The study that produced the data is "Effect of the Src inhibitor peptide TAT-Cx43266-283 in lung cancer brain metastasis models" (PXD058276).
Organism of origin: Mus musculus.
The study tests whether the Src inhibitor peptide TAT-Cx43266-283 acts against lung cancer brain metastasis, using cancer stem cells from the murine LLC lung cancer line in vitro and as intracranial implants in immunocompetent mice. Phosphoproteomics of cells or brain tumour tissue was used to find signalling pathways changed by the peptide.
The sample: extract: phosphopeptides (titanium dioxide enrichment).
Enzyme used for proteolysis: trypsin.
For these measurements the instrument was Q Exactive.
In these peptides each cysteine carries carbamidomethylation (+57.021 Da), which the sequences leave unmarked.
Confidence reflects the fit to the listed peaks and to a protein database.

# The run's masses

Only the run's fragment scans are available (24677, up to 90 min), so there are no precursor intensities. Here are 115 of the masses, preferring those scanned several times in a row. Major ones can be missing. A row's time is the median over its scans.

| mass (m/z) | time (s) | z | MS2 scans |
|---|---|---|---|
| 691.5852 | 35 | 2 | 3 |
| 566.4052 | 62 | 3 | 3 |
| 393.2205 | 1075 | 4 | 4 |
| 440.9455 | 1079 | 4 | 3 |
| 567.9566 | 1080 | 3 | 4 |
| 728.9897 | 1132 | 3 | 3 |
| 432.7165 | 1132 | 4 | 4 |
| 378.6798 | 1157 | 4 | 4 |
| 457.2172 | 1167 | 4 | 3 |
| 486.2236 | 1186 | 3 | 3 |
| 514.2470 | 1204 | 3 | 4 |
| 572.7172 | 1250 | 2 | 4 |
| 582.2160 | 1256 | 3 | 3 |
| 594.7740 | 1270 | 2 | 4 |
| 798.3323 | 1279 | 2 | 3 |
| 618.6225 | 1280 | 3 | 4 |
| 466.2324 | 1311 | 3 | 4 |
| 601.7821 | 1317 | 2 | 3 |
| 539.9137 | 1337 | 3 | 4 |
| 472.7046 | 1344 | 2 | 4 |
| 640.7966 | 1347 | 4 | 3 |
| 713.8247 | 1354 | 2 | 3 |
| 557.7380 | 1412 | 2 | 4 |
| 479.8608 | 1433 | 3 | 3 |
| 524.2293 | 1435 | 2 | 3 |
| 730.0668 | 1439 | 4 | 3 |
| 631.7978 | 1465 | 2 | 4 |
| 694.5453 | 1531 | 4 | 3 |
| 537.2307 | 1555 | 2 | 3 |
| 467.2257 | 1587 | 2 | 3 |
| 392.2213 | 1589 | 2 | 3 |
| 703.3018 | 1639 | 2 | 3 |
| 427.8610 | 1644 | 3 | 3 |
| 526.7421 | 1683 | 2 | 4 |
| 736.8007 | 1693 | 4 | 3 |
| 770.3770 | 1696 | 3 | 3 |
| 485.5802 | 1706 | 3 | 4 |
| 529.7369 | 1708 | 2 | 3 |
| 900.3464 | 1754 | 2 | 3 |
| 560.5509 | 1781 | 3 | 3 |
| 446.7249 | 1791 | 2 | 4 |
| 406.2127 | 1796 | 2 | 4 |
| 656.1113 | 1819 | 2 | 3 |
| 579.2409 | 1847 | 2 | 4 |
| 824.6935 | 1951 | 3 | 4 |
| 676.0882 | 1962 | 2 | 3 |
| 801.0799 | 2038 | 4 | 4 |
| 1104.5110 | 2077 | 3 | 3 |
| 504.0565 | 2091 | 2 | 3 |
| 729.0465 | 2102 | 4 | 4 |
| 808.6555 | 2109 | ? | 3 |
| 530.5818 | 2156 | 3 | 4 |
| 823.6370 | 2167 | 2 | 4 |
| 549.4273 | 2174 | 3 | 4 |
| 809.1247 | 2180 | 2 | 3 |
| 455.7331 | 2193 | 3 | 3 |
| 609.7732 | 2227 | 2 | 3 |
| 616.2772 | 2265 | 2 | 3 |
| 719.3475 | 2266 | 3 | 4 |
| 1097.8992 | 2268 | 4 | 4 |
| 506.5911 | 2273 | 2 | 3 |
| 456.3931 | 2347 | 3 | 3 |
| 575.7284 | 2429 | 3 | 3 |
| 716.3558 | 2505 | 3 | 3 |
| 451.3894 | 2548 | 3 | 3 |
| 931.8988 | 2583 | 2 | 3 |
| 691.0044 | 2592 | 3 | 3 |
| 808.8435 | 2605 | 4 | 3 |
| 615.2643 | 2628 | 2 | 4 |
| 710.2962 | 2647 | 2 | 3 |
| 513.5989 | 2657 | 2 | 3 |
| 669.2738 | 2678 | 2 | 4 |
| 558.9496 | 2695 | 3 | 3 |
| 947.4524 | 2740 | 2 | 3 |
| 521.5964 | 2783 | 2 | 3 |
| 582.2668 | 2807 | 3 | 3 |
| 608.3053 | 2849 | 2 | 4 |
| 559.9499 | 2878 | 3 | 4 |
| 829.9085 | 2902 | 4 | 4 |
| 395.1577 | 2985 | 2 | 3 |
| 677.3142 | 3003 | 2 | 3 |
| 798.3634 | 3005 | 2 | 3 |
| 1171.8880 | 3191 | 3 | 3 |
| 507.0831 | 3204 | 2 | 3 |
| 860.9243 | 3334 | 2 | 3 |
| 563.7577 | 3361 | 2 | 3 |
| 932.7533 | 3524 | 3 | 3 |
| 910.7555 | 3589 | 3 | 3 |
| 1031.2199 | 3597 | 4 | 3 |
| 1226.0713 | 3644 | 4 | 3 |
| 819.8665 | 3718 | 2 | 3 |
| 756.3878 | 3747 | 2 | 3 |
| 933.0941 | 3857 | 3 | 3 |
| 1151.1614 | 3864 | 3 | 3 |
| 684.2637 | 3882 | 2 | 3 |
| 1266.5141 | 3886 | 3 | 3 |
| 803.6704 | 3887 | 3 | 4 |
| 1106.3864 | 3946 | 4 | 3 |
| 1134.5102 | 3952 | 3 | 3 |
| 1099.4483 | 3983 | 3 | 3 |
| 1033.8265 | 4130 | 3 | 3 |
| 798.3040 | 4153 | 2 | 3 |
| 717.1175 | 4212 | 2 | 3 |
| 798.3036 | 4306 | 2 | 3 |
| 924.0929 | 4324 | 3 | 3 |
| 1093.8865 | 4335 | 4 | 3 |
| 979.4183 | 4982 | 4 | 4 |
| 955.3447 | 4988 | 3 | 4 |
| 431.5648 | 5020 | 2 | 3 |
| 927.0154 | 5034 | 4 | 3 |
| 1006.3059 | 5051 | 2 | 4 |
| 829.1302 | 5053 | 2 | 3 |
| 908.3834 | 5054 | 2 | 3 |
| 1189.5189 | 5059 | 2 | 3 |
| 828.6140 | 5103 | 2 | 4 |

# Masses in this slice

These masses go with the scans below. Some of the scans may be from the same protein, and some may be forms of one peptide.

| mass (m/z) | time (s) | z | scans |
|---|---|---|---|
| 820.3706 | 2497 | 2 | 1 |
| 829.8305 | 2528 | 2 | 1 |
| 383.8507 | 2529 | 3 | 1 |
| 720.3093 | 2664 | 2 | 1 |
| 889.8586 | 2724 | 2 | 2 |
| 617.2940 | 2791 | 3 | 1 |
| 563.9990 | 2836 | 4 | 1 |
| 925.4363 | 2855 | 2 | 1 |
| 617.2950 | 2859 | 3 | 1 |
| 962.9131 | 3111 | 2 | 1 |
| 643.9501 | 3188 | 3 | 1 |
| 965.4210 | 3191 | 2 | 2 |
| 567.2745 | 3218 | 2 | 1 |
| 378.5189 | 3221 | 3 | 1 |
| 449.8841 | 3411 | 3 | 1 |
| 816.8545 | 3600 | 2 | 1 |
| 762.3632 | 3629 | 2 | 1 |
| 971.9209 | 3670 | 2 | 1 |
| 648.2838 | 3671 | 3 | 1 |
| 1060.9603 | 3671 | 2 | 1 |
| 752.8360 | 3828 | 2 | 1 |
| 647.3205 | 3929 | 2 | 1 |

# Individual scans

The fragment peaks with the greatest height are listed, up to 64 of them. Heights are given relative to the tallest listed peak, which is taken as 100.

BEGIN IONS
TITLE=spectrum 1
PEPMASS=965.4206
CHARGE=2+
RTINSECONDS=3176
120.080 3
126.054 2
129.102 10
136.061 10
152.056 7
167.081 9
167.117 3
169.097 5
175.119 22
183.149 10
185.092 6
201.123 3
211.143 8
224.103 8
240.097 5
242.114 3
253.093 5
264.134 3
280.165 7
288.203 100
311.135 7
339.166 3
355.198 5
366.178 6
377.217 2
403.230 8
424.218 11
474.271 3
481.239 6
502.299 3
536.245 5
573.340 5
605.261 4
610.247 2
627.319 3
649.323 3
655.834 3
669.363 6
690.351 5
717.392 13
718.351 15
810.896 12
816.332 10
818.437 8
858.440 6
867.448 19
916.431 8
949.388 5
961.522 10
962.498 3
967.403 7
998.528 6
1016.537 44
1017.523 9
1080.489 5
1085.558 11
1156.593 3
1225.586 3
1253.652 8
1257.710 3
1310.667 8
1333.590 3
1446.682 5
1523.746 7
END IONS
Proposed sequence: LPSGS[Phospho]GPAS[Phospho]PTTGSAVDIR, 75%; LPS[Phospho]GSGPAS[Phospho]PTTGSAVDIR, 20%
These differ only in where the modification sits.
Protein: AHNAK nucleoprotein (Ahnak, E9Q616)
Peak identities for the leading candidate:
int(PS-H2O) 167.081
int(PA) 169.097
y1 175.119
a2 183.149
int(PS) 185.092
b2 211.143
int(PSG-H2O) 224.103
int(PSG) 242.114
b3-H2O 280.165
y2 288.203
b4 355.198
y3 403.230
b5-H3PO4 424.218
b6-H3PO4 481.239
y4 502.299
y5 573.340
y14-H3PO4²⁺ 655.834
y7 717.392
b9-H3PO4 816.332
y8 818.437
p-H3PO4²⁺ 916.431
y10-H2O 998.528
y10 1016.537
y11-H3PO4 1085.558
y12-H3PO4 1156.593
y13-H3PO4 1253.652
y14-H3PO4 1310.667

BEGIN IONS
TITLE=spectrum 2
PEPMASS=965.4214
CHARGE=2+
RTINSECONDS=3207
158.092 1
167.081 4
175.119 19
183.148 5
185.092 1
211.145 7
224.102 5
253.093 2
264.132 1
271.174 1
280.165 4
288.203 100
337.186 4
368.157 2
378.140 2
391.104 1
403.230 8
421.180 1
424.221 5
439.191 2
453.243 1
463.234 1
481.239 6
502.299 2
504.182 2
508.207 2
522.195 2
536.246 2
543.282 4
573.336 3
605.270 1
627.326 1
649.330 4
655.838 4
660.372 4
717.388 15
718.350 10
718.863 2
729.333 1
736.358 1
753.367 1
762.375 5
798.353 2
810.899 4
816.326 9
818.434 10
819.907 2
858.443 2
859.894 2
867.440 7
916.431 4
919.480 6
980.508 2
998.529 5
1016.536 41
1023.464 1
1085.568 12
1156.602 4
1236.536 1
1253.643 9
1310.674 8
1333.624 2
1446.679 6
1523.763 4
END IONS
Proposed sequence: LPS[Phospho]GSGPAS[Phospho]PTTGSAVDIR, 95%
Protein: AHNAK nucleoprotein (Ahnak, E9Q616)
Peak identities:
y1-NH3 158.092
y1 175.119
a2 183.148
b2 211.145
y2-NH3 271.174
b3-H3PO4 280.165
y2 288.203
b4-H3PO4 337.186
b3 378.140
y3 403.230
b5-H3PO4 424.221
b6-H3PO4 481.239
y4 502.299
b5-H2O 504.182
b5 522.195
y11-H3PO4²⁺ 543.282
y5 573.336
y13-H3PO4²⁺ 627.326
b8-H3PO4 649.330
y14-H3PO4²⁺ 655.838
y6 660.372
y7 717.388
b9-H3PO4 816.326
y8 818.434
y18-H3PO4²⁺ 859.894
p-H3PO4²⁺ 916.431
y9 919.480
y10-H2O 998.529
y10 1016.536
y11-H3PO4 1085.568
y12-H3PO4 1156.602
y13-H3PO4 1253.643
y14-H3PO4 1310.674
y13-H2O 1333.624

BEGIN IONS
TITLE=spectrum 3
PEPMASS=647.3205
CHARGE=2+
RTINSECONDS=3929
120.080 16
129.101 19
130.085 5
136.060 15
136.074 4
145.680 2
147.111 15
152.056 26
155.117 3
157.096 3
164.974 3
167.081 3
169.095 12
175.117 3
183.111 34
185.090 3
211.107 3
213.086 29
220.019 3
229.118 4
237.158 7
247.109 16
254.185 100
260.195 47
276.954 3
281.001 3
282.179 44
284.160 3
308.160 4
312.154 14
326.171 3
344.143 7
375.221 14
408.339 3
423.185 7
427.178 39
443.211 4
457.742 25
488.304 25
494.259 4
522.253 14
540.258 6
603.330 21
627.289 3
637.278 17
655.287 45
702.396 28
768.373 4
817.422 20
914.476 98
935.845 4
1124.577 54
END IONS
Proposed sequence: VS[Phospho]LPDVDLDLK, 99%
Protein: AHNAK nucleoprotein (Ahnak, E9Q616)
Peak identities:
y1-H2O 129.101
y1-NH3 130.085
y1 147.111
b2-H3PO4 169.095
int(PD-CO) 185.090
int(PD) 213.086
int(DL) 229.118
y2 260.195
b3-H3PO4 282.179
int(PDV) 312.154
int(LPD) 326.171
int(DLD) 344.143
y3 375.221
int(PDVD) 427.178
int(DVDL) 443.211
y8²⁺ 457.742
y4 488.304
b5-H3PO4 494.259
int(PDVDL) 540.258
y5 603.330
int(PDVDLD) 655.287
y6 702.396
y7 817.422
y8 914.476

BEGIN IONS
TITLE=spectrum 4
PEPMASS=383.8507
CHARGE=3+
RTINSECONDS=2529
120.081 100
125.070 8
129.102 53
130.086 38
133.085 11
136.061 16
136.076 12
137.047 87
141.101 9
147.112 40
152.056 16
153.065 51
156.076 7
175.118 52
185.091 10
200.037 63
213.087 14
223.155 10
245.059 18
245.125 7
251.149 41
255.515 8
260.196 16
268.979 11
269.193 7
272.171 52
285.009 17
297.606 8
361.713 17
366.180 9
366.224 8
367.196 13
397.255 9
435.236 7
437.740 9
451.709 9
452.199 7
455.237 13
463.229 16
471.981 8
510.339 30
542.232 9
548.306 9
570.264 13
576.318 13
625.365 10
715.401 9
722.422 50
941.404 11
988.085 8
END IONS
Proposed sequence: IS[Phospho]M[Oxidation]PDLHLK, 99%
Protein: AHNAK nucleoprotein (Ahnak, E9Q616)
Peak identities:
y1-H2O 129.102
y1-NH3 130.086
y1 147.112
y2 260.196
y6²⁺ 361.713
y3 397.255
y7²⁺ 435.236
int(PDLH) 463.229
y4 510.339
b5-H3PO4 542.232
y5 625.365
y6 722.422

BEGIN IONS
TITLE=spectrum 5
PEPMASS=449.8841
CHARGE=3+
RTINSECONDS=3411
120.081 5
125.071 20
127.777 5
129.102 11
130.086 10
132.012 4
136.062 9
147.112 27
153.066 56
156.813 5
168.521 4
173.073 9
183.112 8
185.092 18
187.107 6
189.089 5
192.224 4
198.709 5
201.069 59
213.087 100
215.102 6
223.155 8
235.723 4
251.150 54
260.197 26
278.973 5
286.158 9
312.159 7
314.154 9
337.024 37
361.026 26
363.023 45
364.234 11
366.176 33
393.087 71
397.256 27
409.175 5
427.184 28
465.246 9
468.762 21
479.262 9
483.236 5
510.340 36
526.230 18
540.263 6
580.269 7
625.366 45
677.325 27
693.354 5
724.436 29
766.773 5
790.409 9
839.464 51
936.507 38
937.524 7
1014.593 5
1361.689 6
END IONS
Proposed sequence: IS[Phospho]MPDVDLHIK, 50%; IS[Phospho]MPDVDLHLK, 50%
These differ only by I and L, which have the same mass.
Protein: AHNAK nucleoprotein (Ahnak, E9Q616)
Peak identities for the leading candidate:
y1-H2O 129.102
y1-NH3 130.086
y1 147.112
b2-H3PO4 183.112
y2 260.197
b3-H3PO4 314.154
int(LHI) 364.234
int(DLH) 366.176
y3 397.256
int(PDVD) 427.184
int(VDLH) 465.246
y8²⁺ 468.762
int(DLHI) 479.262
y4 510.340
b5-H3PO4 526.230
int(PDVDL) 540.263
y5 625.366
int(PDVDLH) 677.325
y6 724.436
y7 839.464
y8 936.507

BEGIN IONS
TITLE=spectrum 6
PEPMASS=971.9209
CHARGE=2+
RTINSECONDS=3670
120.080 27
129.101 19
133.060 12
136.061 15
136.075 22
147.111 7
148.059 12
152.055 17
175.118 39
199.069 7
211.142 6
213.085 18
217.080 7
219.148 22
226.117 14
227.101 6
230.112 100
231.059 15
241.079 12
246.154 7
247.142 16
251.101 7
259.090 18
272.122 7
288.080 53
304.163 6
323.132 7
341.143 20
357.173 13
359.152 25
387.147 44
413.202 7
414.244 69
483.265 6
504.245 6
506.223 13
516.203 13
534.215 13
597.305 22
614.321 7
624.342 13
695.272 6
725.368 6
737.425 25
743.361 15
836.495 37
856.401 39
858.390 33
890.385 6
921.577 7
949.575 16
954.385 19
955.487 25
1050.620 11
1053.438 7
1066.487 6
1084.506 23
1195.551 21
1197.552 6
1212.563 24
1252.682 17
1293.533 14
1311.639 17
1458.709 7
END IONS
Proposed sequence: DDGVFVQEVMQNS[Phospho]PAAR, 99%
Protein: AHNAK nucleoprotein (Ahnak, E9Q616)
Peak identities:
immonium F 120.080
y1 175.118
int(VF-CO) 219.148
b2 231.059
y2 246.154
int(VF) 247.142
int(DGV) 272.122
b3 288.080
int(GVF) 304.163
int(VQE) 357.173
a4 359.152
b4 387.147
y4 414.244
y5-H3PO4 483.265
int(FVQE) 504.245
a5 506.223
b5-H2O 516.203
b5 534.215
y6-H3PO4 597.305
y6 695.272
y7-H3PO4 725.368
y8-H3PO4 856.401
b8 890.385
y8 954.385
y9 1053.438
y10-H3PO4 1084.506
y11-H3PO4 1212.563
y11-NH3 1293.533
y12-H3PO4 1311.639
y13-H3PO4 1458.709

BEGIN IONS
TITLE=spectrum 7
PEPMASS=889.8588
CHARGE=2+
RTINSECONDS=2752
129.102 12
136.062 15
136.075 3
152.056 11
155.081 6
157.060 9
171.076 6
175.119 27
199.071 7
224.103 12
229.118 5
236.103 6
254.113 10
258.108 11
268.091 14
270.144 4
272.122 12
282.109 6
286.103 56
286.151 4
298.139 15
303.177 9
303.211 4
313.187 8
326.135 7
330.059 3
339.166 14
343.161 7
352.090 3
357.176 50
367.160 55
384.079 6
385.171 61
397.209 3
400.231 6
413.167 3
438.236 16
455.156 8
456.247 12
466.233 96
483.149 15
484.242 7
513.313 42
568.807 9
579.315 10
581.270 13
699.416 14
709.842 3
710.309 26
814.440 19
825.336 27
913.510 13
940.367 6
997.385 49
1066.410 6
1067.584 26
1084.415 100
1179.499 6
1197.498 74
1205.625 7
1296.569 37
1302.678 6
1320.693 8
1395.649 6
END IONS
Proposed sequence: SS[Phospho]EVVLSGDDEDYQR, 70%; S[Phospho]SEVVLSGDDEDYQR, 25%
These differ only in where the modification sits.
Protein: AHNAK nucleoprotein (Ahnak, E9Q616)
Peak identities for the leading candidate:
immonium Y 136.075
b2-H3PO4 157.060
y1 175.119
int(EV) 229.118
b3-H3PO4 286.103
y2-NH3 286.151
y2 303.177
b3 384.079
b4-H3PO4 385.171
a4 455.156
b4 483.149
b5-H3PO4 484.242
y4 581.270
y5 710.309
y6 825.336
y7 940.367
y8 997.385
y9-H2O 1066.410
y9 1084.415
y10-H2O 1179.499
y10 1197.498
y11 1296.569
y12 1395.649

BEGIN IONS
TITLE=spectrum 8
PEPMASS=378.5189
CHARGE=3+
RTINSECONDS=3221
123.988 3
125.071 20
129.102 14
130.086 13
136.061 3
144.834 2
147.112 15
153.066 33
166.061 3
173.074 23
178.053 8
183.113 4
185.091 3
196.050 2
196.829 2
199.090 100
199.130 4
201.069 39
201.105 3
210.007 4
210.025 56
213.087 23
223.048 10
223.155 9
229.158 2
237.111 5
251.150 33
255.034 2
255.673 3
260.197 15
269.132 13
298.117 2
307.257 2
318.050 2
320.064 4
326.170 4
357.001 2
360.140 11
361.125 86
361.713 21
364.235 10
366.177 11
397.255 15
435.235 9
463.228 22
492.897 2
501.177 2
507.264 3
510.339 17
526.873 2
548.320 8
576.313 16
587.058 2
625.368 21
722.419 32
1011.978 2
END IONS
Against scan 4, this peptide measures about 16.00 Da lighter. The peaks in common include scan 4's y1, y2, y3, y4, y5, y6 and y6²⁺.
Proposed sequence: IS[Phospho]MPDLHLK, 99%
Protein: AHNAK nucleoprotein (Ahnak, E9Q616)
Peak identities:
y1-H2O 129.102
y1-NH3 130.086
y1 147.112
b2-H3PO4 183.113
y3²⁺ 199.130
y4²⁺ 255.673
y2 260.197
int(PDL) 326.170
y6²⁺ 361.713
int(LHL) 364.235
int(DLH) 366.177
y3 397.255
int(PDLH) 463.228
y4 510.339
int(PDLHL) 576.313
y5 625.368
y6 722.419

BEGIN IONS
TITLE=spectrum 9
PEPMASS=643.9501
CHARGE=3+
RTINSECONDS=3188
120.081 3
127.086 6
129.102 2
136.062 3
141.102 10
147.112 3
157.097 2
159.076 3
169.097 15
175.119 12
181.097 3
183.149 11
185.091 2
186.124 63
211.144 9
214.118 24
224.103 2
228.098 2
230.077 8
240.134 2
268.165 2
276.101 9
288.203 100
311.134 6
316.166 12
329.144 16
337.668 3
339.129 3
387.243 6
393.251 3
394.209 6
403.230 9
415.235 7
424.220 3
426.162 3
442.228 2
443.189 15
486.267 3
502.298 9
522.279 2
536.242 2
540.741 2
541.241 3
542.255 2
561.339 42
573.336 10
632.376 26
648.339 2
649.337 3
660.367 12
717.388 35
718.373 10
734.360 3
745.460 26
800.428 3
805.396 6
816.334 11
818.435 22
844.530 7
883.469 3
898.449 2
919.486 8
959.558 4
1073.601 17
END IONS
The same neutral mass as scan 2, in a different charge state and at about the same time. A modification may sit on another residue here, which would move the fragments between the two sites. Shared peaks include that scan's y2, y3, y4, y5, y6, y7, y8 and y9.
Proposed sequence: LPSGS[Phospho]GPAS[Phospho]PTTGSAVDIR, 60%; LPS[Phospho]GSGPAS[Phospho]PTTGSAVDIR, 40%
These differ only in where the modification sits.
Protein: AHNAK nucleoprotein (Ahnak, E9Q616)
Peak identities for the leading candidate:
y1 175.119
a2 183.149
b2 211.144
y2 288.203
y3 403.230
b5-H3PO4 424.220
y4 502.298
y5 573.336
y6 660.367
y7 717.388
y8-H2O 800.428
b9-H3PO4 816.334
y8 818.435
y9 919.486

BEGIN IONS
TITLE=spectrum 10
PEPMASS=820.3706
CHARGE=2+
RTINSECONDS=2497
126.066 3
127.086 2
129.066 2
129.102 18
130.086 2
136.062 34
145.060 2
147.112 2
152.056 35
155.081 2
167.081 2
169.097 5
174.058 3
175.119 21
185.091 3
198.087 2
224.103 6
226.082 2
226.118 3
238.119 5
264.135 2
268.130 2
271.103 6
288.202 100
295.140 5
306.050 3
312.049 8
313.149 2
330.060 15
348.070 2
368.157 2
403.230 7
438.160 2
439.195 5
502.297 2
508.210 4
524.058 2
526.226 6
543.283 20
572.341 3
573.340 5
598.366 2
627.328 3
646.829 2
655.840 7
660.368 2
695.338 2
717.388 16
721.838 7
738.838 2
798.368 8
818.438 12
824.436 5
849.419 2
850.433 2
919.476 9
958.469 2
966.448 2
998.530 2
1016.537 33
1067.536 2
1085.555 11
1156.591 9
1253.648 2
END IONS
Relative to scan 2, this peptide measures about 290.10 Da lighter. Shared peaks include scan 2's y3, y4, y5, y6, y7, y8, y9 and y10.
Proposed sequence: SGSGPAS[Phospho]PTTGSAVDIR, 99%
Protein: AHNAK nucleoprotein (Ahnak, E9Q616)
Peak identities:
int(GP-CO) 127.086
b2 145.060
int(GP) 155.081
int(PA) 169.097
y1 175.119
int(GPA) 226.118
b4-H2O 271.103
y2 288.202
int(SGPA) 313.149
b5-H2O 368.157
y3 403.230
b6-H2O 439.195
y4 502.297
b7-H3PO4 526.226
y11-H3PO4²⁺ 543.283
y5 573.340
y13-H3PO4²⁺ 627.328
y14-H3PO4²⁺ 655.840
y6 660.368
y7 717.388
y8 818.438
y9 919.476
y10-H2O 998.530
y10 1016.537
y11-H3PO4 1085.555
y12-H3PO4 1156.591
y13-H3PO4 1253.648

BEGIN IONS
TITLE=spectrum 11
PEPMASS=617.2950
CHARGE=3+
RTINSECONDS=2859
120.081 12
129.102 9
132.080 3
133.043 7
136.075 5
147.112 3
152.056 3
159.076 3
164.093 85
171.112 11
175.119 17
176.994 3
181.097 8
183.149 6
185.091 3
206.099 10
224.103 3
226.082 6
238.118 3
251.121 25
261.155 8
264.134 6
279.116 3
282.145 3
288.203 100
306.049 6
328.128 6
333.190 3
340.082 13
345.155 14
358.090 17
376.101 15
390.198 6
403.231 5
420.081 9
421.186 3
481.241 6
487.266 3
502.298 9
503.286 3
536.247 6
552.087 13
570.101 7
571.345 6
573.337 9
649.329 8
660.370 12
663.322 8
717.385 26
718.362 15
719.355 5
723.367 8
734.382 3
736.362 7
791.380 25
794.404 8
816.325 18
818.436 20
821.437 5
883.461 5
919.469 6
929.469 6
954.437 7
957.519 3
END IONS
Compared with scan 2, this peptide measures about 79.97 Da lighter. Shared peaks include that scan's y2, y3, y4, y5, y6, y7, y8 and y9.
Proposed sequence: LPSGS[Phospho]GPASPTTGSAVDIR, 50%; LPS[Phospho]GSGPASPTTGSAVDIR, 30%; LPSGSGPAS[Phospho]PTTGSAVDIR, 15%
These differ only in where the modification sits.
Protein: AHNAK nucleoprotein (Ahnak, E9Q616)
Peak identities for the leading candidate:
y1 175.119
a2 183.149
y2 288.203
y3 403.231
b6-H3PO4 481.241
y4 502.298
y5 573.337
b8-H3PO4 649.329
y6 660.370
y7 717.385
b9-H3PO4 736.362
b9-H2O 816.325
y8 818.436
y9 919.469

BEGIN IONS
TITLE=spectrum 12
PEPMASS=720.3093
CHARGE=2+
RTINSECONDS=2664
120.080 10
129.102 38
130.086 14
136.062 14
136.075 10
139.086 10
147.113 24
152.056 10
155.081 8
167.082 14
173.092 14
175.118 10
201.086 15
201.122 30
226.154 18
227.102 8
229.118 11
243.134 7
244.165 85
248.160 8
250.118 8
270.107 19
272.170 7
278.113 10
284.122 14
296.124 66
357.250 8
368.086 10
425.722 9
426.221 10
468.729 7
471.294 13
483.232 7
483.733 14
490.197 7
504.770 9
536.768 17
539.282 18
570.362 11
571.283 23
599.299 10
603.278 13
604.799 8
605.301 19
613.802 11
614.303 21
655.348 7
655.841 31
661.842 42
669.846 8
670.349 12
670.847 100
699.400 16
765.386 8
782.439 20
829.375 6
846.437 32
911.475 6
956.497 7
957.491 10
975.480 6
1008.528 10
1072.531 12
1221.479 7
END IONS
Proposed sequence: AES[Phospho]PEM[Oxidation]EVNLPK, 99%
Protein: AHNAK nucleoprotein (Ahnak, E9Q616)
Peak identities:
y1-H2O 129.102
y1-NH3 130.086
y1 147.113
a2 173.092
b2 201.086
y2-H2O 226.154
y2 244.165
b3-H3PO4 270.107
y3 357.250
b3 368.086
y4 471.294
int(M[Oxidation]EVN) 490.197
y9-CH4SO²⁺ 504.770
y9²⁺ 536.768
y5 570.362
y10-H3PO4²⁺ 571.283
y6 699.400
y7-CH4SO 782.439
y7 846.437
y8-CH4SO 911.475
y8 975.480
y9-CH4SO 1008.528
y9 1072.531

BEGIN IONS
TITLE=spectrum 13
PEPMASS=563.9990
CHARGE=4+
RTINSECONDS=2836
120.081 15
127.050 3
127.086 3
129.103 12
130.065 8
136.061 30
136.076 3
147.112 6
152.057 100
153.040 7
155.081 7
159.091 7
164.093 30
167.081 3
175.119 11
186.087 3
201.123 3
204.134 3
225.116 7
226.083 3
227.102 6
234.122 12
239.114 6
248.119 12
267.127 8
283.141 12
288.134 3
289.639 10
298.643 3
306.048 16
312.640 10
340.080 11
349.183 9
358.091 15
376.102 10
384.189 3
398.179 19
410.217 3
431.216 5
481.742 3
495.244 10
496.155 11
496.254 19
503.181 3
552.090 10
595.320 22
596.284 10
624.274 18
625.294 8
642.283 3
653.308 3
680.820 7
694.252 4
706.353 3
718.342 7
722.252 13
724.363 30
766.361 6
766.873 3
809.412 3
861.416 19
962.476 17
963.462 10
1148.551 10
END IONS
Proposed sequence: GDRS[Phospho]PEPGQTWTHEVFSSR, 99%
Protein: AHNAK nucleoprotein (Ahnak, E9Q616)
Peak identities:
immonium F 120.081
int(PG-CO) 127.086
int(PG) 155.081
immonium W 159.091
y1 175.119
int(GQ) 186.087
int(PE) 227.102
int(TH) 239.114
b5-H3PO4²⁺ 248.119
int(PGQ) 283.141
int(TW) 288.134
b6-H3PO4²⁺ 312.640
y3 349.183
int(PGQT) 384.189
b4-H3PO4 398.179
y7²⁺ 431.216
y8²⁺ 481.742
b4 496.155
y4 496.254
y5 595.320
b6-H3PO4 624.274
y10²⁺ 625.294
y16³⁺ 642.283
y11-NH3²⁺ 680.820
y6-H2O 706.353
b6 722.252
y6 724.363
y13²⁺ 766.361
y7 861.416
y8 962.476
y9 1148.551

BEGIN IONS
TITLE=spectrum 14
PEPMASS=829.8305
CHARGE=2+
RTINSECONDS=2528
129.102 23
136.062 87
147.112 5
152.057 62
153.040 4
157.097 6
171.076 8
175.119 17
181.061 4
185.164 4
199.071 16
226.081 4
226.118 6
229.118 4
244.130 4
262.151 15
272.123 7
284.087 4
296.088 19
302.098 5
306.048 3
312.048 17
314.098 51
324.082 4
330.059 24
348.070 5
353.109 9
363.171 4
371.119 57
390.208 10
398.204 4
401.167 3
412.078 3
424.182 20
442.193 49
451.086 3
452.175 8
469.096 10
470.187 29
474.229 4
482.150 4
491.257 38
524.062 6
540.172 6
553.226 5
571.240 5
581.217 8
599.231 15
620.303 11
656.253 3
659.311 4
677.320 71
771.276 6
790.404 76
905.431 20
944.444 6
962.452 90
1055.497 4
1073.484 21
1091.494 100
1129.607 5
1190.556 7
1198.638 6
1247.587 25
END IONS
Proposed sequence: S[Phospho]EDGVEGDLGETQSR, 99%
Protein: AHNAK nucleoprotein (Ahnak, E9Q616)
Peak identities:
int(GV-CO) 129.102
int(GV) 157.097
y1 175.119
b2-H3PO4 199.071
int(VE) 229.118
y2 262.151
int(DGV) 272.123
int(EDG-H2O) 284.087
int(EDG) 302.098
b3-H3PO4 314.098
b4-H3PO4 371.119
y3 390.208
int(EDGV) 401.167
b3 412.078
b4-H2O 451.086
b4 469.096
b5-H3PO4 470.187
y4-NH3 474.229
y4 491.257
b6-H3PO4 599.231
y5 620.303
b7-H3PO4 656.253
y6-H2O 659.311
y6 677.320
b8-H3PO4 771.276
y7 790.404
y8 905.431
y9-H2O 944.444
y9 962.452
y10-H2O 1073.484
y10 1091.494
y11 1190.556
y12 1247.587

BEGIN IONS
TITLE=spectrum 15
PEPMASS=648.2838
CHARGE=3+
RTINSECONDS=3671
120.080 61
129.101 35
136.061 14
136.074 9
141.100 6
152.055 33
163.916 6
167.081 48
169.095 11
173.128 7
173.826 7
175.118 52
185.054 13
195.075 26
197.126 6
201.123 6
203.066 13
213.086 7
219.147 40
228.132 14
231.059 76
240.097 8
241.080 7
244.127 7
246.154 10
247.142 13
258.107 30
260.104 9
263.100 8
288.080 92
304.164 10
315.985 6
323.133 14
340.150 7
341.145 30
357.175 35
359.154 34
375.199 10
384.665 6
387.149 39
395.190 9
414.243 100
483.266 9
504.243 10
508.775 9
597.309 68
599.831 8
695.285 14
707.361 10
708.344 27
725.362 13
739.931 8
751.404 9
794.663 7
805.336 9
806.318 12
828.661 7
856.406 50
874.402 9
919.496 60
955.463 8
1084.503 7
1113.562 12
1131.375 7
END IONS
The same neutral mass as scan 6, at another charge and at about the same time. Recurring here: that scan's b2, b3, b4, y1, y2, y4 and y6.
Proposed sequence: DDGVFVQEVMQNS[Phospho]PAAR, 99%
Protein: AHNAK nucleoprotein (Ahnak, E9Q616)
Peak identities:
immonium F 120.080
int(PA-CO) 141.100
int(PA) 169.095
y1 175.118
a2 203.066
int(VF-CO) 219.147
int(VQ) 228.132
b2 231.059
int(QE-H2O) 240.097
y2 246.154
int(VF) 247.142
int(QE) 258.107
int(MQ) 260.104
b3 288.080
int(GVF) 304.164
int(VQE) 357.175
a4 359.154
int(FVQ) 375.199
b4 387.149
y4 414.243
y5-H3PO4 483.266
int(FVQE) 504.243
y6-H3PO4 597.309
y6 695.285
y7-H3PO4 725.362
y7-H2O 805.336
y7-NH3 806.318
y8-H3PO4 856.406
y9-H3PO4 955.463
y10-H3PO4 1084.503

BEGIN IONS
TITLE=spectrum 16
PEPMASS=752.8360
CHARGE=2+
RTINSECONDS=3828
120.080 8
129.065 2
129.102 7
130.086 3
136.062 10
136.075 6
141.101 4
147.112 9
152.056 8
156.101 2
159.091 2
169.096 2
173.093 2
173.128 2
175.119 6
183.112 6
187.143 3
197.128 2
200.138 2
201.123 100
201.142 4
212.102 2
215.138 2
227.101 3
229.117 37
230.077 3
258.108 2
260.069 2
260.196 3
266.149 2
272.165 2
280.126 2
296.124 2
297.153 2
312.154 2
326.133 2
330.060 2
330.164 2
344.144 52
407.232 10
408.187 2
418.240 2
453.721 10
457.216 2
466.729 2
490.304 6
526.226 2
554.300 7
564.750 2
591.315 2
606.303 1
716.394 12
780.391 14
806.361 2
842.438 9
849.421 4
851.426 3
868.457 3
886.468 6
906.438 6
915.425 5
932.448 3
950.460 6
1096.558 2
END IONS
Proposed sequence: DIDITS[Phospho]PEFM[Oxidation]IK, 75%; DIDIT[Phospho]SPEFM[Oxidation]IK, 20%
These differ only in where the modification sits.
Protein: AHNAK nucleoprotein (Ahnak, E9Q616)
Peak identities for the leading candidate:
immonium F 120.080
y1-H2O 129.102
y1-NH3 130.086
y1 147.112
int(IT-CO) 187.143
int(IT-H2O) 197.128
a2 201.123
int(IT) 215.138
int(PE) 227.101
b2 229.117
y2 260.196
int(DIT-H2O) 312.154
b3-H2O 326.133
int(DIT) 330.164
b3 344.144
y3 407.232
y4-CH4SO 490.304
y4 554.300
y6-CH4SO 716.394
y6 780.391
y7-H3PO4 849.421
y8-H3PO4 950.460

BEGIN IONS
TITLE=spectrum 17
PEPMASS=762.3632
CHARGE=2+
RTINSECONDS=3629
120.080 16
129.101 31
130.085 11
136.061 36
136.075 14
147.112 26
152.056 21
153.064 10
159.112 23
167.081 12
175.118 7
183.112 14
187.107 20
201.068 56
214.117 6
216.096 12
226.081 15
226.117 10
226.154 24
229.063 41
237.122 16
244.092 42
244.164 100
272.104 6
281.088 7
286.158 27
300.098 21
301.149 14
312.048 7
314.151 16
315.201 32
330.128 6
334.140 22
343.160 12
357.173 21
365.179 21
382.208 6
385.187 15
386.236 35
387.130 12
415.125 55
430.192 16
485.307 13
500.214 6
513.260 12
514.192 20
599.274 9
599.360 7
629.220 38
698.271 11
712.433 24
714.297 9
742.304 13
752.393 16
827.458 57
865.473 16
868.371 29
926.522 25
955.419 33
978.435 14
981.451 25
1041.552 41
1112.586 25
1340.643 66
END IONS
Proposed sequence: IS[Phospho]MADVDLNVAAPK, 99%
Protein: AHNAK nucleoprotein (Ahnak, E9Q616)
Peak identities:
y1-H2O 129.101
y1-NH3 130.085
y1 147.112
b2-H3PO4 183.112
y2-H2O 226.154
y2 244.164
b2 281.088
b3-H3PO4 314.151
y3 315.201
int(DVD) 330.128
int(DLN) 343.160
b4-H3PO4 385.187
y4 386.236
y5 485.307
b5-H3PO4 500.214
b6-H3PO4 599.274
y7 712.433
y8 827.458
y9 926.522
y10 1041.552
y11 1112.586

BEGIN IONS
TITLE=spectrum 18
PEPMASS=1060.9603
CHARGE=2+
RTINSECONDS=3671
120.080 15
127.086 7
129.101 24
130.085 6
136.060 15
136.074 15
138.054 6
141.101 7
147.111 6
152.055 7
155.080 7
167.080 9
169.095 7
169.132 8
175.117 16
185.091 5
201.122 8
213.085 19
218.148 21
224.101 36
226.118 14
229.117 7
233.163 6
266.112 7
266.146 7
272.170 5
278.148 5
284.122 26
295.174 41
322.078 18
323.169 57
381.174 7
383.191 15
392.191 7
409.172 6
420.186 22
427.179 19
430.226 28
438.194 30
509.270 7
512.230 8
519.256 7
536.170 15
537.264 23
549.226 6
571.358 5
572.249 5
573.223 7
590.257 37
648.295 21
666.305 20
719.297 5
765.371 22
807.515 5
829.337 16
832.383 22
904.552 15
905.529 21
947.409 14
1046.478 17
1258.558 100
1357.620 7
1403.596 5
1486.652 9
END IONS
Proposed sequence: GPS[Phospho]VDVEVPDVDLECPDAK, 99%
Protein: AHNAK nucleoprotein (Ahnak, E9Q616)
Peak identities:
a2 127.086
y1-H2O 129.101
y1-NH3 130.085
y1 147.111
b2 155.080
int(PD-CO) 185.091
y2-NH3 201.122
int(PD) 213.085
y2 218.148
b3-H3PO4 224.101
int(VE) 229.117
int(PDA) 284.122
b3 322.078
b4-H3PO4 323.169
int(PDVD) 427.179
y4 430.226
b5-H3PO4 438.194
b5 536.170
b6-H3PO4 537.264
y5-H2O 572.249
y5-NH3 573.223
y5 590.257
b7-H3PO4 666.305
y6 719.297
b8-H3PO4 765.371
y7 832.383
y8 947.409
y9 1046.478
y11 1258.558
y12 1357.620
y13 1486.652

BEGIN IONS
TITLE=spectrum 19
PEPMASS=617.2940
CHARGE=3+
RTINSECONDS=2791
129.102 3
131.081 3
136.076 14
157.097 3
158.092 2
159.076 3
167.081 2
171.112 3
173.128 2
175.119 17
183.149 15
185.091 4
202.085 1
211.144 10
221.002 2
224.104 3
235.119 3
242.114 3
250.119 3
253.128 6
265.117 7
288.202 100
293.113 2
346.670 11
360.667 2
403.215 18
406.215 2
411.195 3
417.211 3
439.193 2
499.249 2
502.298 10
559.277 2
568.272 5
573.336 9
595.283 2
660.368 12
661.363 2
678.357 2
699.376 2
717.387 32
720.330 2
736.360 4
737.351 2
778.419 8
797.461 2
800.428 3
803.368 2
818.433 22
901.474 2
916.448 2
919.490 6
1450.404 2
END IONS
Against scan 2, this peptide measures about 79.97 Da lighter. The peaks in common include scan 2's y1, y2, y4, y5, y6, y7, y8 and y9.
Proposed sequence: LPSGSGPAS[Phospho]PTTGSAVDIR, 95%
Protein: AHNAK nucleoprotein (Ahnak, E9Q616)
Peak identities:
int(TG-CO) 131.081
int(PS-CO) 157.097
y1-NH3 158.092
int(TG) 159.076
int(PS-H2O) 167.081
int(AV) 171.112
y1 175.119
a2 183.149
int(PS) 185.091
b2 211.144
int(PSG-H2O) 224.104
int(PSG) 242.114
y2 288.202
b6 499.249
y4 502.298
y5 573.336
y6 660.368
y7-H2O 699.376
y7 717.387
b9-H3PO4 736.360
y8-H2O 800.428
y8 818.433
y9-H2O 901.474
y9 919.490

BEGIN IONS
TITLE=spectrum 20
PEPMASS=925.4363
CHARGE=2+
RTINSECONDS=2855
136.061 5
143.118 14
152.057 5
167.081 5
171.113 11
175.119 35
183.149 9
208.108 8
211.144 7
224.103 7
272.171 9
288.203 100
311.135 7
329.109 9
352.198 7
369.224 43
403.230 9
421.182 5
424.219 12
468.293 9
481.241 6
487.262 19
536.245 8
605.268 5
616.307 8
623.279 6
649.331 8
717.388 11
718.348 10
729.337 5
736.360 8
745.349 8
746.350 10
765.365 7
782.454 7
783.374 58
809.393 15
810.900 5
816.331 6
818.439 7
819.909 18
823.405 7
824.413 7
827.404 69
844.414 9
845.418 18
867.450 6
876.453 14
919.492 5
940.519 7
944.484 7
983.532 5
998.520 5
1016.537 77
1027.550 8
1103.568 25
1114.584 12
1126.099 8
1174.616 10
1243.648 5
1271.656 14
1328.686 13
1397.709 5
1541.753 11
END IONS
The same neutral mass as scan 19, in a different charge state. A modification may sit on another residue here, which would move the fragments between the two sites. Recurring here: that scan's b2, y1, y2, y7, y8 and y9.
Proposed sequence: LPSGS[Phospho]GPASPTTGSAVDIR, 65%; LPS[Phospho]GSGPASPTTGSAVDIR, 30%
These differ only in where the modification sits.
Protein: AHNAK nucleoprotein (Ahnak, E9Q616)
Peak identities for the leading candidate:
int(AV-CO) 143.118
int(AV) 171.113
y1 175.119
a2 183.149
b2 211.144
y2 288.203
y3 403.230
b5-H3PO4 424.219
b6-H3PO4 481.241
b8-H3PO4 649.331
y7 717.388
b9-H3PO4 736.360
b9-H2O 816.331
y8 818.439
y18-H3PO4²⁺ 819.909
p-H3PO4²⁺ 876.453
y9 919.492
y10-H2O 998.520
y10 1016.537
y11 1103.568
y12 1174.616
y13 1271.656
y14 1328.686
y15-H3PO4 1397.709
y17-H3PO4 1541.753

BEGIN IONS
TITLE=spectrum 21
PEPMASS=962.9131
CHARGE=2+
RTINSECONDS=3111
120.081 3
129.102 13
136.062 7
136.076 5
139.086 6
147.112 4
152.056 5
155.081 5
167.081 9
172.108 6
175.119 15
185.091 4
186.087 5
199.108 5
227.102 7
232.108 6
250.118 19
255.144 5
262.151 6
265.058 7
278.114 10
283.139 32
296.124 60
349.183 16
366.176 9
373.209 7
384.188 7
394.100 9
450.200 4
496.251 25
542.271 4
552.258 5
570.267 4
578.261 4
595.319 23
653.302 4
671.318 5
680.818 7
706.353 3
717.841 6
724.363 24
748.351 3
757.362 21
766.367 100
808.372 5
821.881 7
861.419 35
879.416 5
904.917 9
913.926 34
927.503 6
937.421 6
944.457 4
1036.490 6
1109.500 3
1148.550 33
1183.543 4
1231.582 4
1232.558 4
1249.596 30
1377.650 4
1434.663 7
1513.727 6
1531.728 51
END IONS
Compared with scan 13, the neutral mass is about 328.16 Da lighter. The peaks in common include that scan's y1, y3, y4, y5, y6, y7, y9 and y13²⁺. Moved by the same mass: scan 13's b6 to 394.100 (b3 here).
Proposed sequence: S[Phospho]PEPGQTWTHEVFSSR, 99%
Protein: AHNAK nucleoprotein (Ahnak, E9Q616)
Peak identities:
immonium F 120.081
int(PG) 155.081
b2-H3PO4 167.081
y1 175.119
int(GQ) 186.087
int(PE-CO) 199.108
int(PE) 227.102
y2 262.151
b2 265.058
int(PGQ) 283.139
b3-H3PO4 296.124
y3 349.183
int(HEV) 366.176
int(PGQT) 384.188
b3 394.100
b5-H3PO4 450.200
y4 496.251
int(PGQTW) 570.267
b6-H3PO4 578.261
y5 595.319
int(PGQTWT) 671.318
y11-NH3²⁺ 680.818
y6-H2O 706.353
y12²⁺ 717.841
y6 724.363
y13-H2O²⁺ 757.362
y13²⁺ 766.367
y14-H2O²⁺ 821.881
y7 861.419
y15²⁺ 879.416
p-H3PO4²⁺ 913.926
y8-H2O 944.457
y9 1148.550
y10-H2O 1231.582
y10-NH3 1232.558
y10 1249.596
y11 1377.650
y12 1434.663
y13-H2O 1513.727
y13 1531.728

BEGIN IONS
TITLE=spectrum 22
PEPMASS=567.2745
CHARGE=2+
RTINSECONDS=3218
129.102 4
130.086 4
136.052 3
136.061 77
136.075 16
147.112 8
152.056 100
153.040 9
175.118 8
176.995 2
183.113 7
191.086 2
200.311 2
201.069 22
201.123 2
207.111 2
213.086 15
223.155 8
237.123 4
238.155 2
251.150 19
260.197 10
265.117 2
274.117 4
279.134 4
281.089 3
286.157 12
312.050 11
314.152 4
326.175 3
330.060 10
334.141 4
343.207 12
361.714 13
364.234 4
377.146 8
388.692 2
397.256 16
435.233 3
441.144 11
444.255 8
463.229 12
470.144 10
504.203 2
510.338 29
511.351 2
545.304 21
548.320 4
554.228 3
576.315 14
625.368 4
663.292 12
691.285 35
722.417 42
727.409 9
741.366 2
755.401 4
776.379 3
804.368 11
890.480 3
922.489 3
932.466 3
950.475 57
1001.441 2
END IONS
The same neutral mass as scan 8, in a different charge state and at about the same time. Shared peaks include scan 8's y1, y2, y3, y4, y5, y6 and y6²⁺.
Proposed sequence: IS[Phospho]MPDLHLK, 99%
Protein: AHNAK nucleoprotein (Ahnak, E9Q616)
Peak identities:
y1-H2O 129.102
y1-NH3 130.086
y1 147.112
b2-H3PO4 183.113
y2 260.197
b2 281.089
b3-H3PO4 314.152
y6²⁺ 361.714
b7-H3PO4²⁺ 388.692
y3 397.256
y4 510.338
y5 625.368
y6 722.417
b7-H3PO4 776.379
y8-H3PO4 922.489

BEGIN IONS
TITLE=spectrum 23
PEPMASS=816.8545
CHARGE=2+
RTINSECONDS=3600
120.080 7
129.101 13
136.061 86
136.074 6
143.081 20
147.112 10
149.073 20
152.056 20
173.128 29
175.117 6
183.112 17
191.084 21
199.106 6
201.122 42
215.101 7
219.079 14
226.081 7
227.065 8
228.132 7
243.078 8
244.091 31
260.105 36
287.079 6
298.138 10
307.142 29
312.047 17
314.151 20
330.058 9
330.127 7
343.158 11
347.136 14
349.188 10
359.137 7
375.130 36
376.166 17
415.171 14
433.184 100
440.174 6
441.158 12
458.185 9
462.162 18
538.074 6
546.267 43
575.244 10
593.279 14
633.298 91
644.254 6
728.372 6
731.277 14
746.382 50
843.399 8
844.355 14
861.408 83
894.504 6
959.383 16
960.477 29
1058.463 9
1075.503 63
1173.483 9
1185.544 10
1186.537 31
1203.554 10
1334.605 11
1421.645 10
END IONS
Proposed sequence: ISMQDVDLSLGS[Phospho]CK, 99%
Protein: AHNAK nucleoprotein (Ahnak, E9Q616)
Peak identities:
y1-H2O 129.101
y1 147.112
a2 173.128
b2-H2O 183.112
int(SM-CO) 191.084
b2 201.122
int(DV) 215.101
int(SM) 219.079
int(QD) 244.091
int(MQ) 260.105
y2 307.142
b3-H2O 314.151
int(DVD) 330.127
int(QDV) 343.158
int(SMQ) 347.136
int(MQD) 375.130
y3-H3PO4 376.166
y4-H3PO4 433.184
int(QDVD) 458.185
int(SMQD) 462.162
y5-H3PO4 546.267
b5 575.244
y6-H3PO4 633.298
y5 644.254
y6 731.277
y7-H3PO4 746.382
y7 844.355
y8-H3PO4 861.408
y8 959.383
y9-H3PO4 960.477
y9 1058.463
y10-H3PO4 1075.503
y10 1173.483
y11-H3PO4 1203.554
y12-H3PO4 1334.605
y13-H3PO4 1421.645

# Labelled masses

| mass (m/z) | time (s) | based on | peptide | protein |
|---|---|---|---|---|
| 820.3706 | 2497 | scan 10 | SGSGPAS[Phospho]PTTGSAVDIR | Ahnak |
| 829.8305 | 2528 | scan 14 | S[Phospho]EDGVEGDLGETQSR | Ahnak |
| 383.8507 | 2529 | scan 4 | IS[Phospho]M[Oxidation]PDLHLK | Ahnak |
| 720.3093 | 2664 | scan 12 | AES[Phospho]PEM[Oxidation]EVNLPK | Ahnak |
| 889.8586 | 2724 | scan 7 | SS[Phospho]EVVLSGDDEDYQR (site uncertain) | Ahnak |
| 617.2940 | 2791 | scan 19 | LPSGSGPAS[Phospho]PTTGSAVDIR | Ahnak |
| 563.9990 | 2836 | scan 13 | GDRS[Phospho]PEPGQTWTHEVFSSR | Ahnak |
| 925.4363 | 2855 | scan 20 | LPSGS[Phospho]GPASPTTGSAVDIR (site uncertain) | Ahnak |
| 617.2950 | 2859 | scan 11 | LPSGS[Phospho]GPASPTTGSAVDIR (site uncertain) | Ahnak |
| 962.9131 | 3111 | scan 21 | S[Phospho]PEPGQTWTHEVFSSR | Ahnak |
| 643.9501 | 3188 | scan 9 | LPSGS[Phospho]GPAS[Phospho]PTTGSAVDIR (site uncertain) | Ahnak |
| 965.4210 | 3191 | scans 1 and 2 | LPS[Phospho]GSGPAS[Phospho]PTTGSAVDIR | Ahnak |
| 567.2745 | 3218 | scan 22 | IS[Phospho]MPDLHLK | Ahnak |
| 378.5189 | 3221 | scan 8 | IS[Phospho]MPDLHLK | Ahnak |
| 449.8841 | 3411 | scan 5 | IS[Phospho]MPDVDLHIK (I or L uncertain) | Ahnak |
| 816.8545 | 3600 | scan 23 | ISMQDVDLSLGS[Phospho]CK | Ahnak |
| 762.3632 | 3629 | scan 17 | IS[Phospho]MADVDLNVAAPK | Ahnak |
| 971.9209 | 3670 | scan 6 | DDGVFVQEVMQNS[Phospho]PAAR | Ahnak |
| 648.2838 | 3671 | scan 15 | DDGVFVQEVMQNS[Phospho]PAAR | Ahnak |
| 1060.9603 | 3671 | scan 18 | GPS[Phospho]VDVEVPDVDLECPDAK | Ahnak |
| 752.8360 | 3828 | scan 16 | DIDITS[Phospho]PEFM[Oxidation]IK (site uncertain) | Ahnak |
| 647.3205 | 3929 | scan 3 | VS[Phospho]LPDVDLDLK | Ahnak |

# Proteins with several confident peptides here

- Scans 1, 2, 3, 4, 5, 6, 7, 8, 9, 10, 11, 12, 13, 14, 15, 16, 17, 18, 19, 20, 21, 22 and 23: 15 peptides of AHNAK nucleoprotein (Ahnak, E9Q616). These scans cover residues 30-46, 91-124, 136-150, 173-184, 209-227, 506-519, 575-588, 698-708, 891-902, 1066-1076, 1320-1328 and 1998-2016 of its 5656 residues.